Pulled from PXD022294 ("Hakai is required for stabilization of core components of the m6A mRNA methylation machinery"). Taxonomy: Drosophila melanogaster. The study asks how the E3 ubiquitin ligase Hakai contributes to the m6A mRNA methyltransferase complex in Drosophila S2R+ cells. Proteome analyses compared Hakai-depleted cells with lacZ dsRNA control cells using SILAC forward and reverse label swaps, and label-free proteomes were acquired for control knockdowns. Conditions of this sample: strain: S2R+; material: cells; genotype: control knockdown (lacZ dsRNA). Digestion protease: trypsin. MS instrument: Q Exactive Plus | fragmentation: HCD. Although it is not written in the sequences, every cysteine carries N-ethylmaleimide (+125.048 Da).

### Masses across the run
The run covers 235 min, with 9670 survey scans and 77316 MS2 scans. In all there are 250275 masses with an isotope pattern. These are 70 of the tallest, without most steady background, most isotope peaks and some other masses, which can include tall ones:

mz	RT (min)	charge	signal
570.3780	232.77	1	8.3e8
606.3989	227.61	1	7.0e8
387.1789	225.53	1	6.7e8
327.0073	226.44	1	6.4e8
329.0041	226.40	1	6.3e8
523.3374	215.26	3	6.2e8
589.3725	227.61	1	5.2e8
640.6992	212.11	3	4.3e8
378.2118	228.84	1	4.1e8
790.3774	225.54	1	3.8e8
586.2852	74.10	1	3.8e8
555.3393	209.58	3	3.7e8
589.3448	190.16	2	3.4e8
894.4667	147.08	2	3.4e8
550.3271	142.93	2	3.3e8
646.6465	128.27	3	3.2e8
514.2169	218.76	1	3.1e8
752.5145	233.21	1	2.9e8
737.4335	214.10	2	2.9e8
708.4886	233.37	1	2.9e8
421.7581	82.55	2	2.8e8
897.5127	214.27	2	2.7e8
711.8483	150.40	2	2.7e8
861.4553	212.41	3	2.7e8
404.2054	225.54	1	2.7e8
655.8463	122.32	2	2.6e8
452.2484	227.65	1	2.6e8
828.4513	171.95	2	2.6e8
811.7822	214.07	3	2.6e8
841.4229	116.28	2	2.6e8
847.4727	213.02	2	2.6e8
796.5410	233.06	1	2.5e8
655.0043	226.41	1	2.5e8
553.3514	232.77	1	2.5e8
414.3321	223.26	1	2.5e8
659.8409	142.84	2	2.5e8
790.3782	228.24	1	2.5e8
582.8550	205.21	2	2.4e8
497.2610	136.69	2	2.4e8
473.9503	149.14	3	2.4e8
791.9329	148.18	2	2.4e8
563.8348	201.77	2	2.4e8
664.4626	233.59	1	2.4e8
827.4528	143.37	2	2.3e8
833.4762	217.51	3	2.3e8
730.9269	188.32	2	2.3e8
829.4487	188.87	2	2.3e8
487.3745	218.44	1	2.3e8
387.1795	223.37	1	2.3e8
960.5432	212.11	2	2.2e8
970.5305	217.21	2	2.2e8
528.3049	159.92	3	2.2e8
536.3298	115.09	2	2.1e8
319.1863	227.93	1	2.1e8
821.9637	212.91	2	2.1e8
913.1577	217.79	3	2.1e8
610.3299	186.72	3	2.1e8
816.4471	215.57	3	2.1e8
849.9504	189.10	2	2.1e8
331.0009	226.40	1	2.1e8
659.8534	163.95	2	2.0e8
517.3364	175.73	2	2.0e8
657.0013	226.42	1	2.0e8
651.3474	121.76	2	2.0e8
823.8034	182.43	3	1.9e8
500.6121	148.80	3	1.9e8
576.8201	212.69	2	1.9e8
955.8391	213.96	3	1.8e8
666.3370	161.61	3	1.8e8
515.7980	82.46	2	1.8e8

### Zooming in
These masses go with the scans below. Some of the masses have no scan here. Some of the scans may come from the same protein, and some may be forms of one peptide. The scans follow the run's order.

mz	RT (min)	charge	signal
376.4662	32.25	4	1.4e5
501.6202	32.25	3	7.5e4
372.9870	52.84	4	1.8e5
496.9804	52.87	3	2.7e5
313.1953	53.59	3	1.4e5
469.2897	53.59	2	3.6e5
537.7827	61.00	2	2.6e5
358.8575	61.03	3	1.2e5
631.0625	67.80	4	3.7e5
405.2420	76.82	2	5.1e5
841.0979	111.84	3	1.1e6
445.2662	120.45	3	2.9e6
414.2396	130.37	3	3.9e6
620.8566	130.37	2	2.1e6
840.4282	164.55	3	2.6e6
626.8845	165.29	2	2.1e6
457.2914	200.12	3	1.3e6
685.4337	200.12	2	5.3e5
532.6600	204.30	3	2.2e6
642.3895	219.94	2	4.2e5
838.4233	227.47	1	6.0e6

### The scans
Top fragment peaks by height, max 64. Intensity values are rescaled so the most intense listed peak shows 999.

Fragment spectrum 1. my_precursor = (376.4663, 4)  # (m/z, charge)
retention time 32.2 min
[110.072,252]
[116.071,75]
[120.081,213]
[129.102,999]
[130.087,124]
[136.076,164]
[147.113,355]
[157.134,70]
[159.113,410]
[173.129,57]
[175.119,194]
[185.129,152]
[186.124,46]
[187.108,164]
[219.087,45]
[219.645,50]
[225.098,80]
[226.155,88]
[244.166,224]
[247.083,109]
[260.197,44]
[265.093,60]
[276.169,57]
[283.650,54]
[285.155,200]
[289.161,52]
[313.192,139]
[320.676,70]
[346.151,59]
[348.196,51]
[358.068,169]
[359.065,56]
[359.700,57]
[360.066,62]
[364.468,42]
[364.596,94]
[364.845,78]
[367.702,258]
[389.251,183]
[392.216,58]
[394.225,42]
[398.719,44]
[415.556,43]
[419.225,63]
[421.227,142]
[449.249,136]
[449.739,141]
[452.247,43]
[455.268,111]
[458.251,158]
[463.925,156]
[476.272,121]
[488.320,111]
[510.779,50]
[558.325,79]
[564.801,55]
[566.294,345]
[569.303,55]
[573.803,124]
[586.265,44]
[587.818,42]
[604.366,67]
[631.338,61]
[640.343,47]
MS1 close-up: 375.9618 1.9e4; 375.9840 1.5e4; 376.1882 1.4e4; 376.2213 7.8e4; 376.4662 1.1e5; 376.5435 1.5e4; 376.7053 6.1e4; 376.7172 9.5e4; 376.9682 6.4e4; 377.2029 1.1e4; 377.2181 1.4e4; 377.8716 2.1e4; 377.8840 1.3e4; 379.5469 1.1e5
Matched peaks: 147.113 [y1]; 244.166 [y2]; 558.325 [y5]; 348.196 [y6²⁺]; 398.719 [y7²⁺]; 587.818 [y10²⁺]; 392.216 [y10³⁺]; 631.338 [y11²⁺]; 421.227 [y11³⁺]; 463.925 [y12³⁺]; 573.803 [b10²⁺]; 129.102 [y1-H2O]; 130.087 [y1-NH3]; 226.155 [y2-H2O]; 510.779 [y9-NH3²⁺]; 449.249 [b4-NH3]; 289.161 [b5-NH3²⁺]; 564.801 [b10-H2O²⁺]; 110.072 [H immonium]
Proposed peptide: LKSHQLTHSNLPK
Assignment confidence: near certain, 99%

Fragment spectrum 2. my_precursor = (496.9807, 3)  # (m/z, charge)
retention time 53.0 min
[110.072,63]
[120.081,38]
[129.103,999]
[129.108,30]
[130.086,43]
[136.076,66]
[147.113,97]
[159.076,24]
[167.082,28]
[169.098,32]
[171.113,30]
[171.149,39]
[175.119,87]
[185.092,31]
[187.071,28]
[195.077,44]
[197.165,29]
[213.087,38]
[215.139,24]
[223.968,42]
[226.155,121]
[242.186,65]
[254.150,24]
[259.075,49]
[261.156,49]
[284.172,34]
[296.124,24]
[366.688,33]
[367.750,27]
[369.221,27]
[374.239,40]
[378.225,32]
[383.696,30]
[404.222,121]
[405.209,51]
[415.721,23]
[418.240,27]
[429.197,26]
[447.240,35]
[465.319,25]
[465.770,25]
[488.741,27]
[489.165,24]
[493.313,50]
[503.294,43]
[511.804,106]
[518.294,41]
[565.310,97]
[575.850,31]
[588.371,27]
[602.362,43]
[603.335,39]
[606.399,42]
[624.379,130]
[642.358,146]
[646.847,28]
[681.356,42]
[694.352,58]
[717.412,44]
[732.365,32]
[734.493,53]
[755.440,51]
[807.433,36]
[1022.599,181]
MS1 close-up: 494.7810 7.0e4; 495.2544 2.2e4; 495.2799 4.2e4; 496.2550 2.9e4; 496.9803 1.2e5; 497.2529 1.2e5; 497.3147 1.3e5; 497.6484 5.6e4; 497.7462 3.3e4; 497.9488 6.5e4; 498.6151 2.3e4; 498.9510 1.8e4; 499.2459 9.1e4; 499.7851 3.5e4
Matched peaks: 147.113 [y1]; 284.172 [y2]; 642.358 [y6]; 755.440 [y7]; 378.225 [y7²⁺]; 1022.599 [y10]; 511.804 [y10²⁺]; 575.850 [y11²⁺]; 624.379 [y12²⁺]; 242.186 [b2]; 734.493 [b7]; 367.750 [b7²⁺]; 129.103 [y1-H2O]; 130.086 [y1-NH3]; 369.221 [y7-H2O²⁺]; 503.294 [y10-NH3²⁺]; 493.313 [int(PKPAV)]; 606.399 [int(PKPAVI)]; 110.072 [H immonium]
Proposed peptide: IKPKPAVIGTSIHK
Assignment confidence: near certain, 99%

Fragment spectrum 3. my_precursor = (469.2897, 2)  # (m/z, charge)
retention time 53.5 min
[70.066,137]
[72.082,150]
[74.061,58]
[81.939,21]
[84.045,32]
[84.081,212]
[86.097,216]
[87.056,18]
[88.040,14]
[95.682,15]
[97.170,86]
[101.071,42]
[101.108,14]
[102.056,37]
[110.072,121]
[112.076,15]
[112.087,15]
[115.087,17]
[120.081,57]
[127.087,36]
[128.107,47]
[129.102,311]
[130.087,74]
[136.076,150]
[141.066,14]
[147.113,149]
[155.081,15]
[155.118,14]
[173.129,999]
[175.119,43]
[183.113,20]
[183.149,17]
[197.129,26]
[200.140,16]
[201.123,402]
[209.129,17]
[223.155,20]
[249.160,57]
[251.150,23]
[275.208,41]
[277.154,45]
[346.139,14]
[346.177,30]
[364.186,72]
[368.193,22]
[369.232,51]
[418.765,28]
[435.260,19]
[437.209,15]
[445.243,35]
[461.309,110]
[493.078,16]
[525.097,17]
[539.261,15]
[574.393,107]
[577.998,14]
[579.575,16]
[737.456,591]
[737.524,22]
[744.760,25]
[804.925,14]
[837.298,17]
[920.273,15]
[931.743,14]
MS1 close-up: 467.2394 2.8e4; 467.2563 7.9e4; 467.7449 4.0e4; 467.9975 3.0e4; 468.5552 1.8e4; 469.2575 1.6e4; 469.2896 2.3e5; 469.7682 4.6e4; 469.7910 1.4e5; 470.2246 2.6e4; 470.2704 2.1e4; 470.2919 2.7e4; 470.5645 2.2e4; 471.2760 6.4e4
Matched peaks: 147.113 [y1]; 275.208 [y2]; 461.309 [y4]; 574.393 [y5]; 737.456 [y6]; 369.232 [y6²⁺]; 418.765 [y7²⁺]; 201.123 [b2]; 364.186 [b3]; 129.102 [y1-H2O]; 130.087 [y1-NH3]; 183.113 [b2-H2O]; 346.177 [b3-H2O]; 74.061 [a1]; 173.129 [a2]; 249.160 [int(YI-CO)]; 277.154 [int(YI)]; 72.082 [V immonium]; 84.081 [K-NH3 immonium]; 86.097 [L/I immonium]; 101.108 [K immonium]; 136.076 [Y immonium]
Proposed peptide: TVYISVKK
Assignment confidence: near certain, 99%

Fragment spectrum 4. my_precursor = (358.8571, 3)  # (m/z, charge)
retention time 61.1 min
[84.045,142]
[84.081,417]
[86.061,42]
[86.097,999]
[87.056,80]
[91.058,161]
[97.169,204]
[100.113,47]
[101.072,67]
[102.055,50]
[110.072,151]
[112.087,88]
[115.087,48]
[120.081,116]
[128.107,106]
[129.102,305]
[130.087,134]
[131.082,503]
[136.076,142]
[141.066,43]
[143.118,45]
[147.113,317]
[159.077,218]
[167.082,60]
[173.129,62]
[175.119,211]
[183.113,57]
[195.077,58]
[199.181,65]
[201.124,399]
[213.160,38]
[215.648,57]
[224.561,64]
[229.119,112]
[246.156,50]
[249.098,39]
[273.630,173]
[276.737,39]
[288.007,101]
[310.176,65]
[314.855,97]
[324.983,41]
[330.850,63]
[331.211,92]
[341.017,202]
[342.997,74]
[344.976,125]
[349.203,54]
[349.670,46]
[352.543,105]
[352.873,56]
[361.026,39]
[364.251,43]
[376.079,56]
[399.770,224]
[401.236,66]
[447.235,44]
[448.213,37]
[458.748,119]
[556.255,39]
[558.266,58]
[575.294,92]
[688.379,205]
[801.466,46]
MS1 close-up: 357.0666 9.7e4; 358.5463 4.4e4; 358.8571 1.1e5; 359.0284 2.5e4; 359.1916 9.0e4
Matched peaks: 147.113 [y1]; 310.176 [y2]; 447.235 [y3]; 575.294 [y4]; 688.379 [y5]; 801.466 [y6]; 401.236 [y6²⁺]; 458.748 [y7²⁺]; 159.077 [b2]; 129.102 [y1-H2O]; 130.087 [y1-NH3]; 558.266 [y4-NH3]; 141.066 [b2-H2O]; 131.082 [a2]; 84.045 [Q-NH3 immonium]; 84.081 [K-NH3 immonium]; 86.097 [L/I immonium]; 101.072 [Q immonium]; 110.072 [H immonium]; 136.076 [Y immonium]
Proposed peptide: SADLIQHYK
Assignment confidence: near certain, 99%

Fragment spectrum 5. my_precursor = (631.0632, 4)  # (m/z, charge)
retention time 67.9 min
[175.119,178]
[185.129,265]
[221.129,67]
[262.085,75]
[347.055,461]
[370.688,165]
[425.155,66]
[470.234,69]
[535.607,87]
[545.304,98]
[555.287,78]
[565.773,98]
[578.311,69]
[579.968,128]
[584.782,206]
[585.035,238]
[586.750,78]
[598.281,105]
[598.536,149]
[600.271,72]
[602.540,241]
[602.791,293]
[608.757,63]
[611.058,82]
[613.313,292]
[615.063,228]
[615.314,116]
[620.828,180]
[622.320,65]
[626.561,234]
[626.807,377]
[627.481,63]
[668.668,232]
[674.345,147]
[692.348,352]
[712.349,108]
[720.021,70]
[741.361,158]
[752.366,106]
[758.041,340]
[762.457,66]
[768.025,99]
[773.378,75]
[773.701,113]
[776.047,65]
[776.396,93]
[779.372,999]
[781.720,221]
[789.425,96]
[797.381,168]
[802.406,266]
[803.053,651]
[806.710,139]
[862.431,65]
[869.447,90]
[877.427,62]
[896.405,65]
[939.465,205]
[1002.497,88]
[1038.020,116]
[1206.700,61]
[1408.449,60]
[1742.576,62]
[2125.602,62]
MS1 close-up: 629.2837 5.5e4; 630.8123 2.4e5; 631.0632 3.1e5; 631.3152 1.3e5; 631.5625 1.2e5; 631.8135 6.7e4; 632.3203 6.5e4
Matched peaks: 175.119 [y1]; 545.304 [y4]; 674.345 [y5]; 802.406 [y6]; 939.465 [y7]; 470.234 [y7²⁺]; 712.349 [y11²⁺]; 776.396 [y12²⁺]; 869.447 [y14²⁺]; 579.968 [y14³⁺]; 1002.497 [y16²⁺]; 668.668 [y16³⁺]; 1038.020 [y17²⁺]; 692.348 [y17³⁺]; 741.361 [y18³⁺]; 779.372 [y19³⁺]; 584.782 [y19⁴⁺]; 803.053 [y20³⁺]; 602.540 [y20⁴⁺]; 185.129 [b2]; 626.561 [parent-NH3⁴⁺]; 262.085 [int(NM[+15.9949])]; 585.035 [y19⁴⁺ 13C]; 602.791 [y20⁴⁺ 13C]; 626.807 [parent-NH3⁴⁺ 13C]
Proposed peptide: LANM[+15.9949]AHESVKENQLHQELQER via the M+1 peak
Assignment confidence: near certain, 98%

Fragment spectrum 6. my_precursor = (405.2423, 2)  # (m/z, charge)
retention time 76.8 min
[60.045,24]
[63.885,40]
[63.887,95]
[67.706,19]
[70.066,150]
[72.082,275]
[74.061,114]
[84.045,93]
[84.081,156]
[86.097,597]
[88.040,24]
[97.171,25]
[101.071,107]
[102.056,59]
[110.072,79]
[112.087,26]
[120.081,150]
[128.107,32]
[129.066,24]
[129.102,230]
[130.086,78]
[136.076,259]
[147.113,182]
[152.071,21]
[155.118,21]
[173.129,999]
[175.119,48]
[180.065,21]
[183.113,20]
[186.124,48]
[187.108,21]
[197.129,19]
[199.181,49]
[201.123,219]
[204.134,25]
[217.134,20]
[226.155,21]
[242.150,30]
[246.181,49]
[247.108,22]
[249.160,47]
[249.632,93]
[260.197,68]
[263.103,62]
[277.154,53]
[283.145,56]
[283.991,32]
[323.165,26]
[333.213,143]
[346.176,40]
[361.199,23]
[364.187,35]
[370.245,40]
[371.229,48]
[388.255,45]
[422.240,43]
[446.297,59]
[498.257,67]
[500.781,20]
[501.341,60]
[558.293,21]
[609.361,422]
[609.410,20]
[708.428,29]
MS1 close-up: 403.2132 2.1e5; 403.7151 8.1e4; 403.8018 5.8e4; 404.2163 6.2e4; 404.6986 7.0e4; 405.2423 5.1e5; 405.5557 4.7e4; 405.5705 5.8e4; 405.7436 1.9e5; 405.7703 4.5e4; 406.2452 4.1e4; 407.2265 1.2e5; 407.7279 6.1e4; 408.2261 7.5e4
Compared with scan 3, this peptide measures about 128.09 Da lighter. Recurring here: that scan's b2, b3 and y1. Moved by the same mass: that scan's y4 to 333.213 (y3 here), y5 to 446.297 (y4 here), y6 to 609.361 (y5 here).
Matched peaks: 147.113 [y1]; 246.181 [y2]; 333.213 [y3]; 446.297 [y4]; 609.361 [y5]; 708.428 [y6]; 201.123 [b2]; 364.187 [b3]; 129.102 [y1-H2O]; 130.086 [y1-NH3]; 183.113 [b2-H2O]; 346.176 [b3-H2O]; 74.061 [a1]; 173.129 [a2]; 187.108 [int(SV)]; 249.160 [int(YI-CO)]; 277.154 [int(YI)]; 60.045 [S immonium]; 72.082 [V immonium]; 84.081 [K-NH3 immonium]; 86.097 [L/I immonium]; 136.076 [Y immonium]
Proposed peptide: TVYISVK
Assignment confidence: near certain, 99%

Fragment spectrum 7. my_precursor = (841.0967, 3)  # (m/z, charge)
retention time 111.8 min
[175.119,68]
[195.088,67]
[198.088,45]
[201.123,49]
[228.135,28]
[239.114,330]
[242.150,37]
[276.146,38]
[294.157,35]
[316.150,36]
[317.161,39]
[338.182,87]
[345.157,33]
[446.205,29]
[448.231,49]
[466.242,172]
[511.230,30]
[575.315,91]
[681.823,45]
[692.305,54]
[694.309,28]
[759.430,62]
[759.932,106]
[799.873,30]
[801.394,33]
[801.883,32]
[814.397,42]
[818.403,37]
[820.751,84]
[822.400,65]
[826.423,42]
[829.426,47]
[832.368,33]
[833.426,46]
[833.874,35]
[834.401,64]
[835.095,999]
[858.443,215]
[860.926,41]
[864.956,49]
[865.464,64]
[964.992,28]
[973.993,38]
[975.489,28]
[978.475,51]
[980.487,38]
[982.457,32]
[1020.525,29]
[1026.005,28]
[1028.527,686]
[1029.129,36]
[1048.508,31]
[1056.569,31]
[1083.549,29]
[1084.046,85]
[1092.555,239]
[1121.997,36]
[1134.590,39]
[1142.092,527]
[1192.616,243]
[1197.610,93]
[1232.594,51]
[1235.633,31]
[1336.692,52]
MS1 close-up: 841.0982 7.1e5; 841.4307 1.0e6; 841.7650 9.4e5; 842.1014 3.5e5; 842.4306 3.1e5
Matched peaks: 175.119 [y1]; 575.315 [y5]; 1048.508 [y9]; 1232.594 [y11]; 864.956 [y15²⁺]; 1028.527 [y18²⁺]; 1092.555 [y19²⁺]; 1142.092 [y20²⁺]; 1192.616 [y21²⁺]; 239.114 [b2]; 338.182 [b3]; 466.242 [b4]; 973.993 [b17²⁺]; 1083.549 [y19-H2O²⁺]; 1084.046 [y19-NH3²⁺]; 448.231 [b4-H2O]; 964.992 [b17-H2O²⁺]; 835.095 [parent-H2O³⁺]; 201.123 [int(TV)]; 228.135 [int(VQ)]; 242.150 [int(QL)]; 345.157 [int(WTG)]; 865.464 [y15²⁺ 13C]
Proposed peptide: HTVQPTEVQLRPSWTGEPTTTR
Assignment confidence: very likely, 90%

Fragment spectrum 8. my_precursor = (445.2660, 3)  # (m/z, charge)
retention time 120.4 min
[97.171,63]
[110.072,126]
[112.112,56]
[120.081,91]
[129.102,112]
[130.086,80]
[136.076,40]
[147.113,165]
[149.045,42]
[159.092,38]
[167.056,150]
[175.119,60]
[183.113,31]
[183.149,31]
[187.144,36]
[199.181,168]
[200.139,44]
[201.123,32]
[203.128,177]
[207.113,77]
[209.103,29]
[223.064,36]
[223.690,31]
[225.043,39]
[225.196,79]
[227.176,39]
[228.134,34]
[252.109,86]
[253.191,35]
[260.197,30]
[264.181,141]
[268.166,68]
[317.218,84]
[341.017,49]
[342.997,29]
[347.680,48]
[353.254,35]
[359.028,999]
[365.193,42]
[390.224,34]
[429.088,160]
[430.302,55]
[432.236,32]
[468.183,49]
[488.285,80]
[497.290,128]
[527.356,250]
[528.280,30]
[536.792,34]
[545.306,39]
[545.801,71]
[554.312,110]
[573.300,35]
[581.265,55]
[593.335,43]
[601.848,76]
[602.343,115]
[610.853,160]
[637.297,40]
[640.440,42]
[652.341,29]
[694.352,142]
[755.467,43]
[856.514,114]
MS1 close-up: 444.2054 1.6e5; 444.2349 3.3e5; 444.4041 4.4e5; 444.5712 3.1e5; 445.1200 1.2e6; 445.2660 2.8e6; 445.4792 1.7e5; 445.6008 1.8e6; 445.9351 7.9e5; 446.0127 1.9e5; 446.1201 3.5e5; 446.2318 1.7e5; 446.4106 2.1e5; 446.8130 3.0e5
Matched peaks: 147.113 [y1]; 260.197 [y2]; 317.218 [y3]; 430.302 [y4]; 527.356 [y5]; 264.181 [y5²⁺]; 640.440 [y6]; 755.467 [y7]; 856.514 [y8]; 497.290 [y9²⁺]; 554.312 [y10²⁺]; 610.853 [y11²⁺]; 227.176 [b2]; 694.352 [b6]; 347.680 [b6²⁺]; 129.102 [y1-H2O]; 130.086 [y1-NH3]; 488.285 [y9-H2O²⁺]; 545.306 [y10-H2O²⁺]; 545.801 [y10-NH3²⁺]; 601.848 [y11-H2O²⁺]; 602.343 [y11-NH3²⁺]; 199.181 [a2]; 200.139 [int(LN-CO)]; 228.134 [int(LN)]; 252.109 [int(NH)]; 268.166 [int(PLG)]; 365.193 [int(LNH)]; 468.183 [int(NHTD)]; 110.072 [H immonium]
Proposed peptide: ILNHTDIPLGIK
Assignment confidence: near certain, 99%

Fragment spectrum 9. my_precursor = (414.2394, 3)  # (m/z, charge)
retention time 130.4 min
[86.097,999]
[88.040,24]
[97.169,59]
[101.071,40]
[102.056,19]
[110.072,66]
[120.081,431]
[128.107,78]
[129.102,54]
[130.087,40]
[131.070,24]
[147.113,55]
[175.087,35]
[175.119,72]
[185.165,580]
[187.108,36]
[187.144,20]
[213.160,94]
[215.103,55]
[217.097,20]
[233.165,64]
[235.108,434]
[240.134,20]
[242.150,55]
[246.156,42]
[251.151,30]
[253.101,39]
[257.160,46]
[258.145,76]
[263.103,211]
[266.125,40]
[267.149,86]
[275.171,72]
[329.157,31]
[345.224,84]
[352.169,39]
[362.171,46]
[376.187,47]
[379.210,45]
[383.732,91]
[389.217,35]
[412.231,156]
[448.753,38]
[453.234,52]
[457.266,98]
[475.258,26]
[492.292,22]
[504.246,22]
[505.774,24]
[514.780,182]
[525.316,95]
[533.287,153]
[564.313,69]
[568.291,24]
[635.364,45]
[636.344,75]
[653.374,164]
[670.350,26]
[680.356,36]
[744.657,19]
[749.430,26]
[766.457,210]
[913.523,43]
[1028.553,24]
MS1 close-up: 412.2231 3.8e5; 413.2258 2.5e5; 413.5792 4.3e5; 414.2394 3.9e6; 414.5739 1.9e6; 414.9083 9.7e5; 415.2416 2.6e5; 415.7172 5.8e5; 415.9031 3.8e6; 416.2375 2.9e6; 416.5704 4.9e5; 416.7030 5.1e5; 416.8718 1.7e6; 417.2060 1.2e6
Matched peaks: 147.113 [y1]; 275.171 [y2]; 412.231 [y3]; 525.316 [y4]; 653.374 [y5]; 766.457 [y6]; 383.732 [y6²⁺]; 913.523 [y7]; 457.266 [y7²⁺]; 1028.553 [y8]; 514.780 [y8²⁺]; 564.313 [y9²⁺]; 213.160 [b2]; 475.258 [b4]; 129.102 [y1-H2O]; 130.087 [y1-NH3]; 257.160 [y2-H2O]; 258.145 [y2-NH3]; 636.344 [y5-NH3]; 749.430 [y6-NH3]; 448.753 [y7-NH3²⁺]; 505.774 [y8-H2O²⁺]; 185.165 [a2]; 187.108 [int(VD-CO)]; 215.103 [int(VD)]; 235.108 [int(DF-CO)]; 242.150 [int(LQ)]; 251.151 [int(LH)]; 263.103 [int(DF)]; 266.125 [int(HQ)]; 362.171 [int(VDF)]; 376.187 [int(DFL)]; 379.210 [int(QLH)]; 389.217 [int(FLQ)]; 492.292 [int(LQLH)]; 504.246 [int(DFLQ)]; 86.097 [L/I immonium]; 88.040 [D immonium]; 101.071 [Q immonium]; 110.072 [H immonium]; 120.081 [F immonium]
Proposed peptide: LVDFLQLHQK
Assignment confidence: near certain, 99%

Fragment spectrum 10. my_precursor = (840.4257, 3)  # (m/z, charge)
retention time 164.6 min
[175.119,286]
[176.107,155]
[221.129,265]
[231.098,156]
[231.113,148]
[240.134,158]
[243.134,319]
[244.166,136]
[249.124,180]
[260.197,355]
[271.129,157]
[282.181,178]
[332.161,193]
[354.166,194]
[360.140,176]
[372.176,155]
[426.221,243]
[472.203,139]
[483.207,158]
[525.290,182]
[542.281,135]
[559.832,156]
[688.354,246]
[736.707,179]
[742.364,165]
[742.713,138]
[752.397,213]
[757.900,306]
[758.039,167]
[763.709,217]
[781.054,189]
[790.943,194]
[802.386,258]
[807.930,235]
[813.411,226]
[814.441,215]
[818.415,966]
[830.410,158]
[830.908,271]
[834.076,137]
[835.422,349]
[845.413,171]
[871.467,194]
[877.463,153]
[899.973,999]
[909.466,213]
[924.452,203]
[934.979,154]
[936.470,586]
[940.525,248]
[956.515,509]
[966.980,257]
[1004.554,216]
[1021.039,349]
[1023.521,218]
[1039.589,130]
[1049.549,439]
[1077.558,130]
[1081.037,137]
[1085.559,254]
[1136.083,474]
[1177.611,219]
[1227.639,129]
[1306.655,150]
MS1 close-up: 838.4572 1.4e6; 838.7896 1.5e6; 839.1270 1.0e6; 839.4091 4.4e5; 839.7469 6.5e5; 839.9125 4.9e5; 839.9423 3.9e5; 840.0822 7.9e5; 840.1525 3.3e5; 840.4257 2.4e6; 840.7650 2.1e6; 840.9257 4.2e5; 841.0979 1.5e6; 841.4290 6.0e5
Matched peaks: 260.197 [y2]; 1227.639 [y11]; 757.900 [y14²⁺]; 814.441 [y15²⁺]; 871.467 [y16²⁺]; 899.973 [y17²⁺]; 956.515 [y18²⁺]; 1021.039 [y19²⁺]; 1085.559 [y20²⁺]; 1136.083 [y21²⁺]; 249.124 [b2]; 1177.611 [y22-H2O²⁺]; 231.113 [b2-H2O]; 332.161 [b3-H2O]; 221.129 [a2]; 354.166 [int(EEL-H2O)]; 360.140 [int(TEE)]; 372.176 [int(EEL)]
Proposed peptide: FTTEELGNLSSLATNQARPNDLK
Assignment confidence: very likely, 90%

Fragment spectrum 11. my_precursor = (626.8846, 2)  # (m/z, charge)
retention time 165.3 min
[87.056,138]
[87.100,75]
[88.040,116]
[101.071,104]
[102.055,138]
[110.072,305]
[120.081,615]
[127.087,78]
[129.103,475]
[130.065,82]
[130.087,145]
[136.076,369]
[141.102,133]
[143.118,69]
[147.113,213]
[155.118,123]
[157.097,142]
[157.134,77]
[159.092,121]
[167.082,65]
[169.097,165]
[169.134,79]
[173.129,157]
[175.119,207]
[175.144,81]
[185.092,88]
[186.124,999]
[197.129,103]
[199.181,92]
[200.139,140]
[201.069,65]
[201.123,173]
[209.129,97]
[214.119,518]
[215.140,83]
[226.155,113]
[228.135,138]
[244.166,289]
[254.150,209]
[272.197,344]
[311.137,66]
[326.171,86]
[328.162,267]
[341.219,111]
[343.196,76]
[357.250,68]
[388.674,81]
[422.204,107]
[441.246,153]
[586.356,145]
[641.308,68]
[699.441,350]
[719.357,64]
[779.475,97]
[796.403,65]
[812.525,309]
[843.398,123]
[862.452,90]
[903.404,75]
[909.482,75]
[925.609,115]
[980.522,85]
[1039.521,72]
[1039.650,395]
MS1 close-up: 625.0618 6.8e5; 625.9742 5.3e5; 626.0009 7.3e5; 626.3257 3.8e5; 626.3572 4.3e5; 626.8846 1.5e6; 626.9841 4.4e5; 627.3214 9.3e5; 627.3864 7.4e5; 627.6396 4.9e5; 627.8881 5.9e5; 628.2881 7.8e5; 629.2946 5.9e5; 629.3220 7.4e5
Matched peaks: 147.113 [y1]; 244.166 [y2]; 357.250 [y3]; 586.356 [y5]; 699.441 [y6]; 812.525 [y7]; 925.609 [y8]; 1039.650 [y9]; 214.119 [b2]; 328.162 [b3]; 441.246 [b4]; 129.103 [y1-H2O]; 130.087 [y1-NH3]; 226.155 [y2-H2O]; 341.219 [y6-H2O²⁺]; 311.137 [b3-NH3]; 87.056 [a1]; 186.124 [a2]; 343.196 [int(LTQ)]; 101.071 [Q immonium]
Proposed peptide: NVNLILTQLPK
Assignment confidence: near certain, 99%

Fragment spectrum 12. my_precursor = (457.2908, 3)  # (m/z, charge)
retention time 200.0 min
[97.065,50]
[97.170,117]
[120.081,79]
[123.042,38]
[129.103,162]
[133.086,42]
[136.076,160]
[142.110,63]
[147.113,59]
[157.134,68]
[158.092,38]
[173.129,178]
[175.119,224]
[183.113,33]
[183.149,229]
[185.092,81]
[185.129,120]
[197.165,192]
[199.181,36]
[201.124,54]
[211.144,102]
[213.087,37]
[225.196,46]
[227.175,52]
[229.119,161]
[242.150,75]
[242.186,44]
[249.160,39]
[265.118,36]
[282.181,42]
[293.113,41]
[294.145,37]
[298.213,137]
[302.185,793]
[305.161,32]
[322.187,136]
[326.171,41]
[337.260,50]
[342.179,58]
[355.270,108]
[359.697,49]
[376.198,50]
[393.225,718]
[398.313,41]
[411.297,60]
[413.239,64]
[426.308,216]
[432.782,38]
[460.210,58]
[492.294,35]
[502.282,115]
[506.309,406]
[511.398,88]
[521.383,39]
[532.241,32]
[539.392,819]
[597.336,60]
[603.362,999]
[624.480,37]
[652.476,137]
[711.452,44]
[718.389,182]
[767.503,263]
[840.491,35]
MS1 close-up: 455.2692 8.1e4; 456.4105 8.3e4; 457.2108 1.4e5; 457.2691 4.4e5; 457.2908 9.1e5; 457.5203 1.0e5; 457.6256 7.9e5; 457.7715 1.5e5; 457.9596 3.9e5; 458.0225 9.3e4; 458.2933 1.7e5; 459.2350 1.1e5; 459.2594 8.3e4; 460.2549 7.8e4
Matched peaks: 175.119 [y1]; 322.187 [y2]; 393.225 [y3]; 506.309 [y4]; 603.362 [y5]; 302.185 [y5²⁺]; 718.389 [y6]; 359.697 [y6²⁺]; 242.186 [b2]; 355.270 [b3]; 426.308 [b4]; 539.392 [b5]; 652.476 [b6]; 767.503 [b7]; 432.782 [b8²⁺]; 158.092 [y1-NH3]; 305.161 [y2-NH3]; 376.198 [y3-NH3]; 337.260 [b3-H2O]; 521.383 [b5-H2O]; 398.313 [a4]; 511.398 [a5]; 624.480 [a6]; 157.134 [int(LA-CO)]; 183.149 [int(PL-CO)]; 185.092 [int(DP-CO)]; 185.129 [int(LA)]; 199.181 [int(LL-CO)]; 201.124 [int(ID-CO)]; 211.144 [int(PL)]; 213.087 [int(DP)]; 227.175 [int(LL)]; 229.119 [int(ID)]; 282.181 [int(PLA)]; 298.213 [int(LLA)]; 326.171 [int(IDP)]; 411.297 [int(LLAL)]; 413.239 [int(ALID)]; 120.081 [F immonium]
Proposed peptide: KLLALIDPLAFR
Assignment confidence: near certain, 99%

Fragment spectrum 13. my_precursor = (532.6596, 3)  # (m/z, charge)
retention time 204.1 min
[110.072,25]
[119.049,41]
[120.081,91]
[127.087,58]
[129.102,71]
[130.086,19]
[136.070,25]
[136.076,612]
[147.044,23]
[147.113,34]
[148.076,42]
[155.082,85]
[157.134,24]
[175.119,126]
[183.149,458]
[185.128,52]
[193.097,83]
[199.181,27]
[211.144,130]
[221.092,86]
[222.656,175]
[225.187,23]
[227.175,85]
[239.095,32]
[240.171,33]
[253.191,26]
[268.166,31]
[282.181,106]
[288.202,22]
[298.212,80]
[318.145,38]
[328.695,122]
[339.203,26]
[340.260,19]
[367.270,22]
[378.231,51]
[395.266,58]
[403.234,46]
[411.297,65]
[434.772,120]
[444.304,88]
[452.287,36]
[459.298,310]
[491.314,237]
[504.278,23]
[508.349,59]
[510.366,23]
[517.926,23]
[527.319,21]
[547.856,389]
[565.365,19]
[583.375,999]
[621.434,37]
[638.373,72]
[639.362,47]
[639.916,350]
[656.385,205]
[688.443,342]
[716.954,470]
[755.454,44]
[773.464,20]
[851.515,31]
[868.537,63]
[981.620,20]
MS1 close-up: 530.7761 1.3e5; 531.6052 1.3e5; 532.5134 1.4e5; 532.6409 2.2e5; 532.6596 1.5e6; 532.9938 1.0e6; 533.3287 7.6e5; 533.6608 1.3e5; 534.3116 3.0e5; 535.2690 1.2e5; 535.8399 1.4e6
Matched peaks: 175.119 [y1]; 444.304 [y3]; 222.656 [y3²⁺]; 656.385 [y5]; 328.695 [y5²⁺]; 755.454 [y6]; 378.231 [y6²⁺]; 868.537 [y7]; 434.772 [y7²⁺]; 981.620 [y8]; 491.314 [y8²⁺]; 547.856 [y9²⁺]; 583.375 [y10²⁺]; 639.916 [y11²⁺]; 688.443 [y12²⁺]; 459.298 [y12³⁺]; 716.954 [y13²⁺]; 221.092 [b2]; 318.145 [b3]; 638.373 [y5-H2O]; 639.362 [y5-NH3]; 851.515 [y7-NH3]; 193.097 [a2]; 127.087 [int(GP-CO)]; 155.082 [int(GP)]; 157.134 [int(IA-CO)]; 183.149 [int(PI-CO)]; 185.128 [int(IA)]; 199.181 [int(LI-CO)]; 211.144 [int(PI)]; 227.175 [int(LI)]; 268.166 [int(GPI)]; 282.181 [int(PIA)]; 298.212 [int(IAL)]; 339.203 [int(GPIA)]; 340.260 [int(LIL)]; 395.266 [int(PIAL)]; 411.297 [int(IALI)]; 508.349 [int(PIALI)]; 621.434 [int(PIALIL)]; 136.076 [Y immonium]
Proposed peptide: YGPIALILVPDLRR
Assignment confidence: near certain, 99%

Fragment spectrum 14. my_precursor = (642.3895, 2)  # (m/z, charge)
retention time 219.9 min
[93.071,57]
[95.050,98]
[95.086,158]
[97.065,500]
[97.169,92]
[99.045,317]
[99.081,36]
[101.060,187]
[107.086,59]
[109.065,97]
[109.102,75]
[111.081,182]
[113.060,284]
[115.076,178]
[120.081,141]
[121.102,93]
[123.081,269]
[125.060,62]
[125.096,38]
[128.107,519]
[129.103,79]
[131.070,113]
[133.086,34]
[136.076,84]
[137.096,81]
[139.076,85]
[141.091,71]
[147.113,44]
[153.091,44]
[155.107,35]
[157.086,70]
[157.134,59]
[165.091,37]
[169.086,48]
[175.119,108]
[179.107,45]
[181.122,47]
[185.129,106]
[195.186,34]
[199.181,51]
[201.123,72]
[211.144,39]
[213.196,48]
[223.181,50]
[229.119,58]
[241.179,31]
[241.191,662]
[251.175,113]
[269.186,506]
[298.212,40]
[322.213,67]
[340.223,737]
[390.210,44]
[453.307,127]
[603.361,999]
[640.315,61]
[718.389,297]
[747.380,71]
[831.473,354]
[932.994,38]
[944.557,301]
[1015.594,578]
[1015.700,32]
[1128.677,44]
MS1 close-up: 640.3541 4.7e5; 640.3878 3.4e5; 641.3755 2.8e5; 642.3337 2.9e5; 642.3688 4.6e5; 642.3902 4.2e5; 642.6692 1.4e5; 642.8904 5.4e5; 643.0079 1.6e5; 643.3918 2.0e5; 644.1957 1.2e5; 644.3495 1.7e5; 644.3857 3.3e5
Compared with scan 12, this peptide measures about 86.09 Da lighter. Recurring here: that scan's y1, y5 and y6. Moved by the same mass: scan 12's b3 to 269.186 (b2 here), b4 to 340.223 (b3 here), b5 to 453.307 (b4 here).
Matched peaks: 175.119 [y1]; 603.361 [y5]; 718.389 [y6]; 831.473 [y7]; 944.557 [y8]; 1015.594 [y9]; 1128.677 [y10]; 269.186 [b2]; 340.223 [b3]; 453.307 [b4]; 251.175 [b2-H2O]; 322.213 [b3-H2O]; 128.107 [a1]; 241.191 [a2]; 157.134 [int(LA-CO)]; 185.129 [int(LA)]; 201.123 [int(ID-CO)]; 211.144 [int(PL)]; 229.119 [int(ID)]; 298.212 [int(LAL)]; 120.081 [F immonium]
Proposed peptide: [+42.0106]-LLALIDPLAFR
Assignment confidence: likely, 75%
Competing matches: something else (long shot, 25%)

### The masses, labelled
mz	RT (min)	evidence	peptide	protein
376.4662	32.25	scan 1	LKSHQLTHSNLPK	p190
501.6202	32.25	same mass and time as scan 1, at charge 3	LKSHQLTHSNLPK	p190
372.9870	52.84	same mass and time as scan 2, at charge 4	IKPKPAVIGTSIHK	p190
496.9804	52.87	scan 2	IKPKPAVIGTSIHK	p190
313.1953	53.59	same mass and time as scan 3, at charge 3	TVYISVKK	BoYb
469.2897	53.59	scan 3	TVYISVKK	BoYb
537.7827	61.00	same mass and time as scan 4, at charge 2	SADLIQHYK	p190
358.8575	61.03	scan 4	SADLIQHYK	p190
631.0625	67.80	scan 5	LANM[+15.9949]AHESVKENQLHQELQER via the M+1 peak	BoYb
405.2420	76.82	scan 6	TVYISVK	BoYb
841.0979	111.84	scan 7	HTVQPTEVQLRPSWTGEPTTTR	p190
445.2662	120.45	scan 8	ILNHTDIPLGIK	p190
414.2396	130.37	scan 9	LVDFLQLHQK	BoYb
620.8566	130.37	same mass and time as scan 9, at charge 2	LVDFLQLHQK	BoYb
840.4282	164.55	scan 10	FTTEELGNLSSLATNQARPNDLK	p190
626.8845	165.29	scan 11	NVNLILTQLPK	BoYb
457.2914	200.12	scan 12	KLLALIDPLAFR	BoYb
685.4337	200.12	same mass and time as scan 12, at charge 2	KLLALIDPLAFR	BoYb
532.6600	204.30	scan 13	YGPIALILVPDLRR	BoYb
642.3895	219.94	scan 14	[+42.0106]-LLALIDPLAFR (uncertain)	BoYb, if the peptide is right
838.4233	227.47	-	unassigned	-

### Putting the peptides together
- Scans 1, 2, 4, 7, 8 and 10: 6 peptides of LD40262p (p190, Q7JQY8). These scans cover residues 353-366, 382-394, 407-415, 463-484, 496-507 and 1263-1285 of its 1309 residues.
- Scans 3, 5, 6, 9, 11, 12 and 13: 7 peptides of Putative ATP-dependent RNA helicase BoYb (BoYb, Q9VNP5). These scans cover residues 142-155, 450-459, 670-680, 795-815 and 971-989 of its 1059 residues. Scan 14 may belong here too.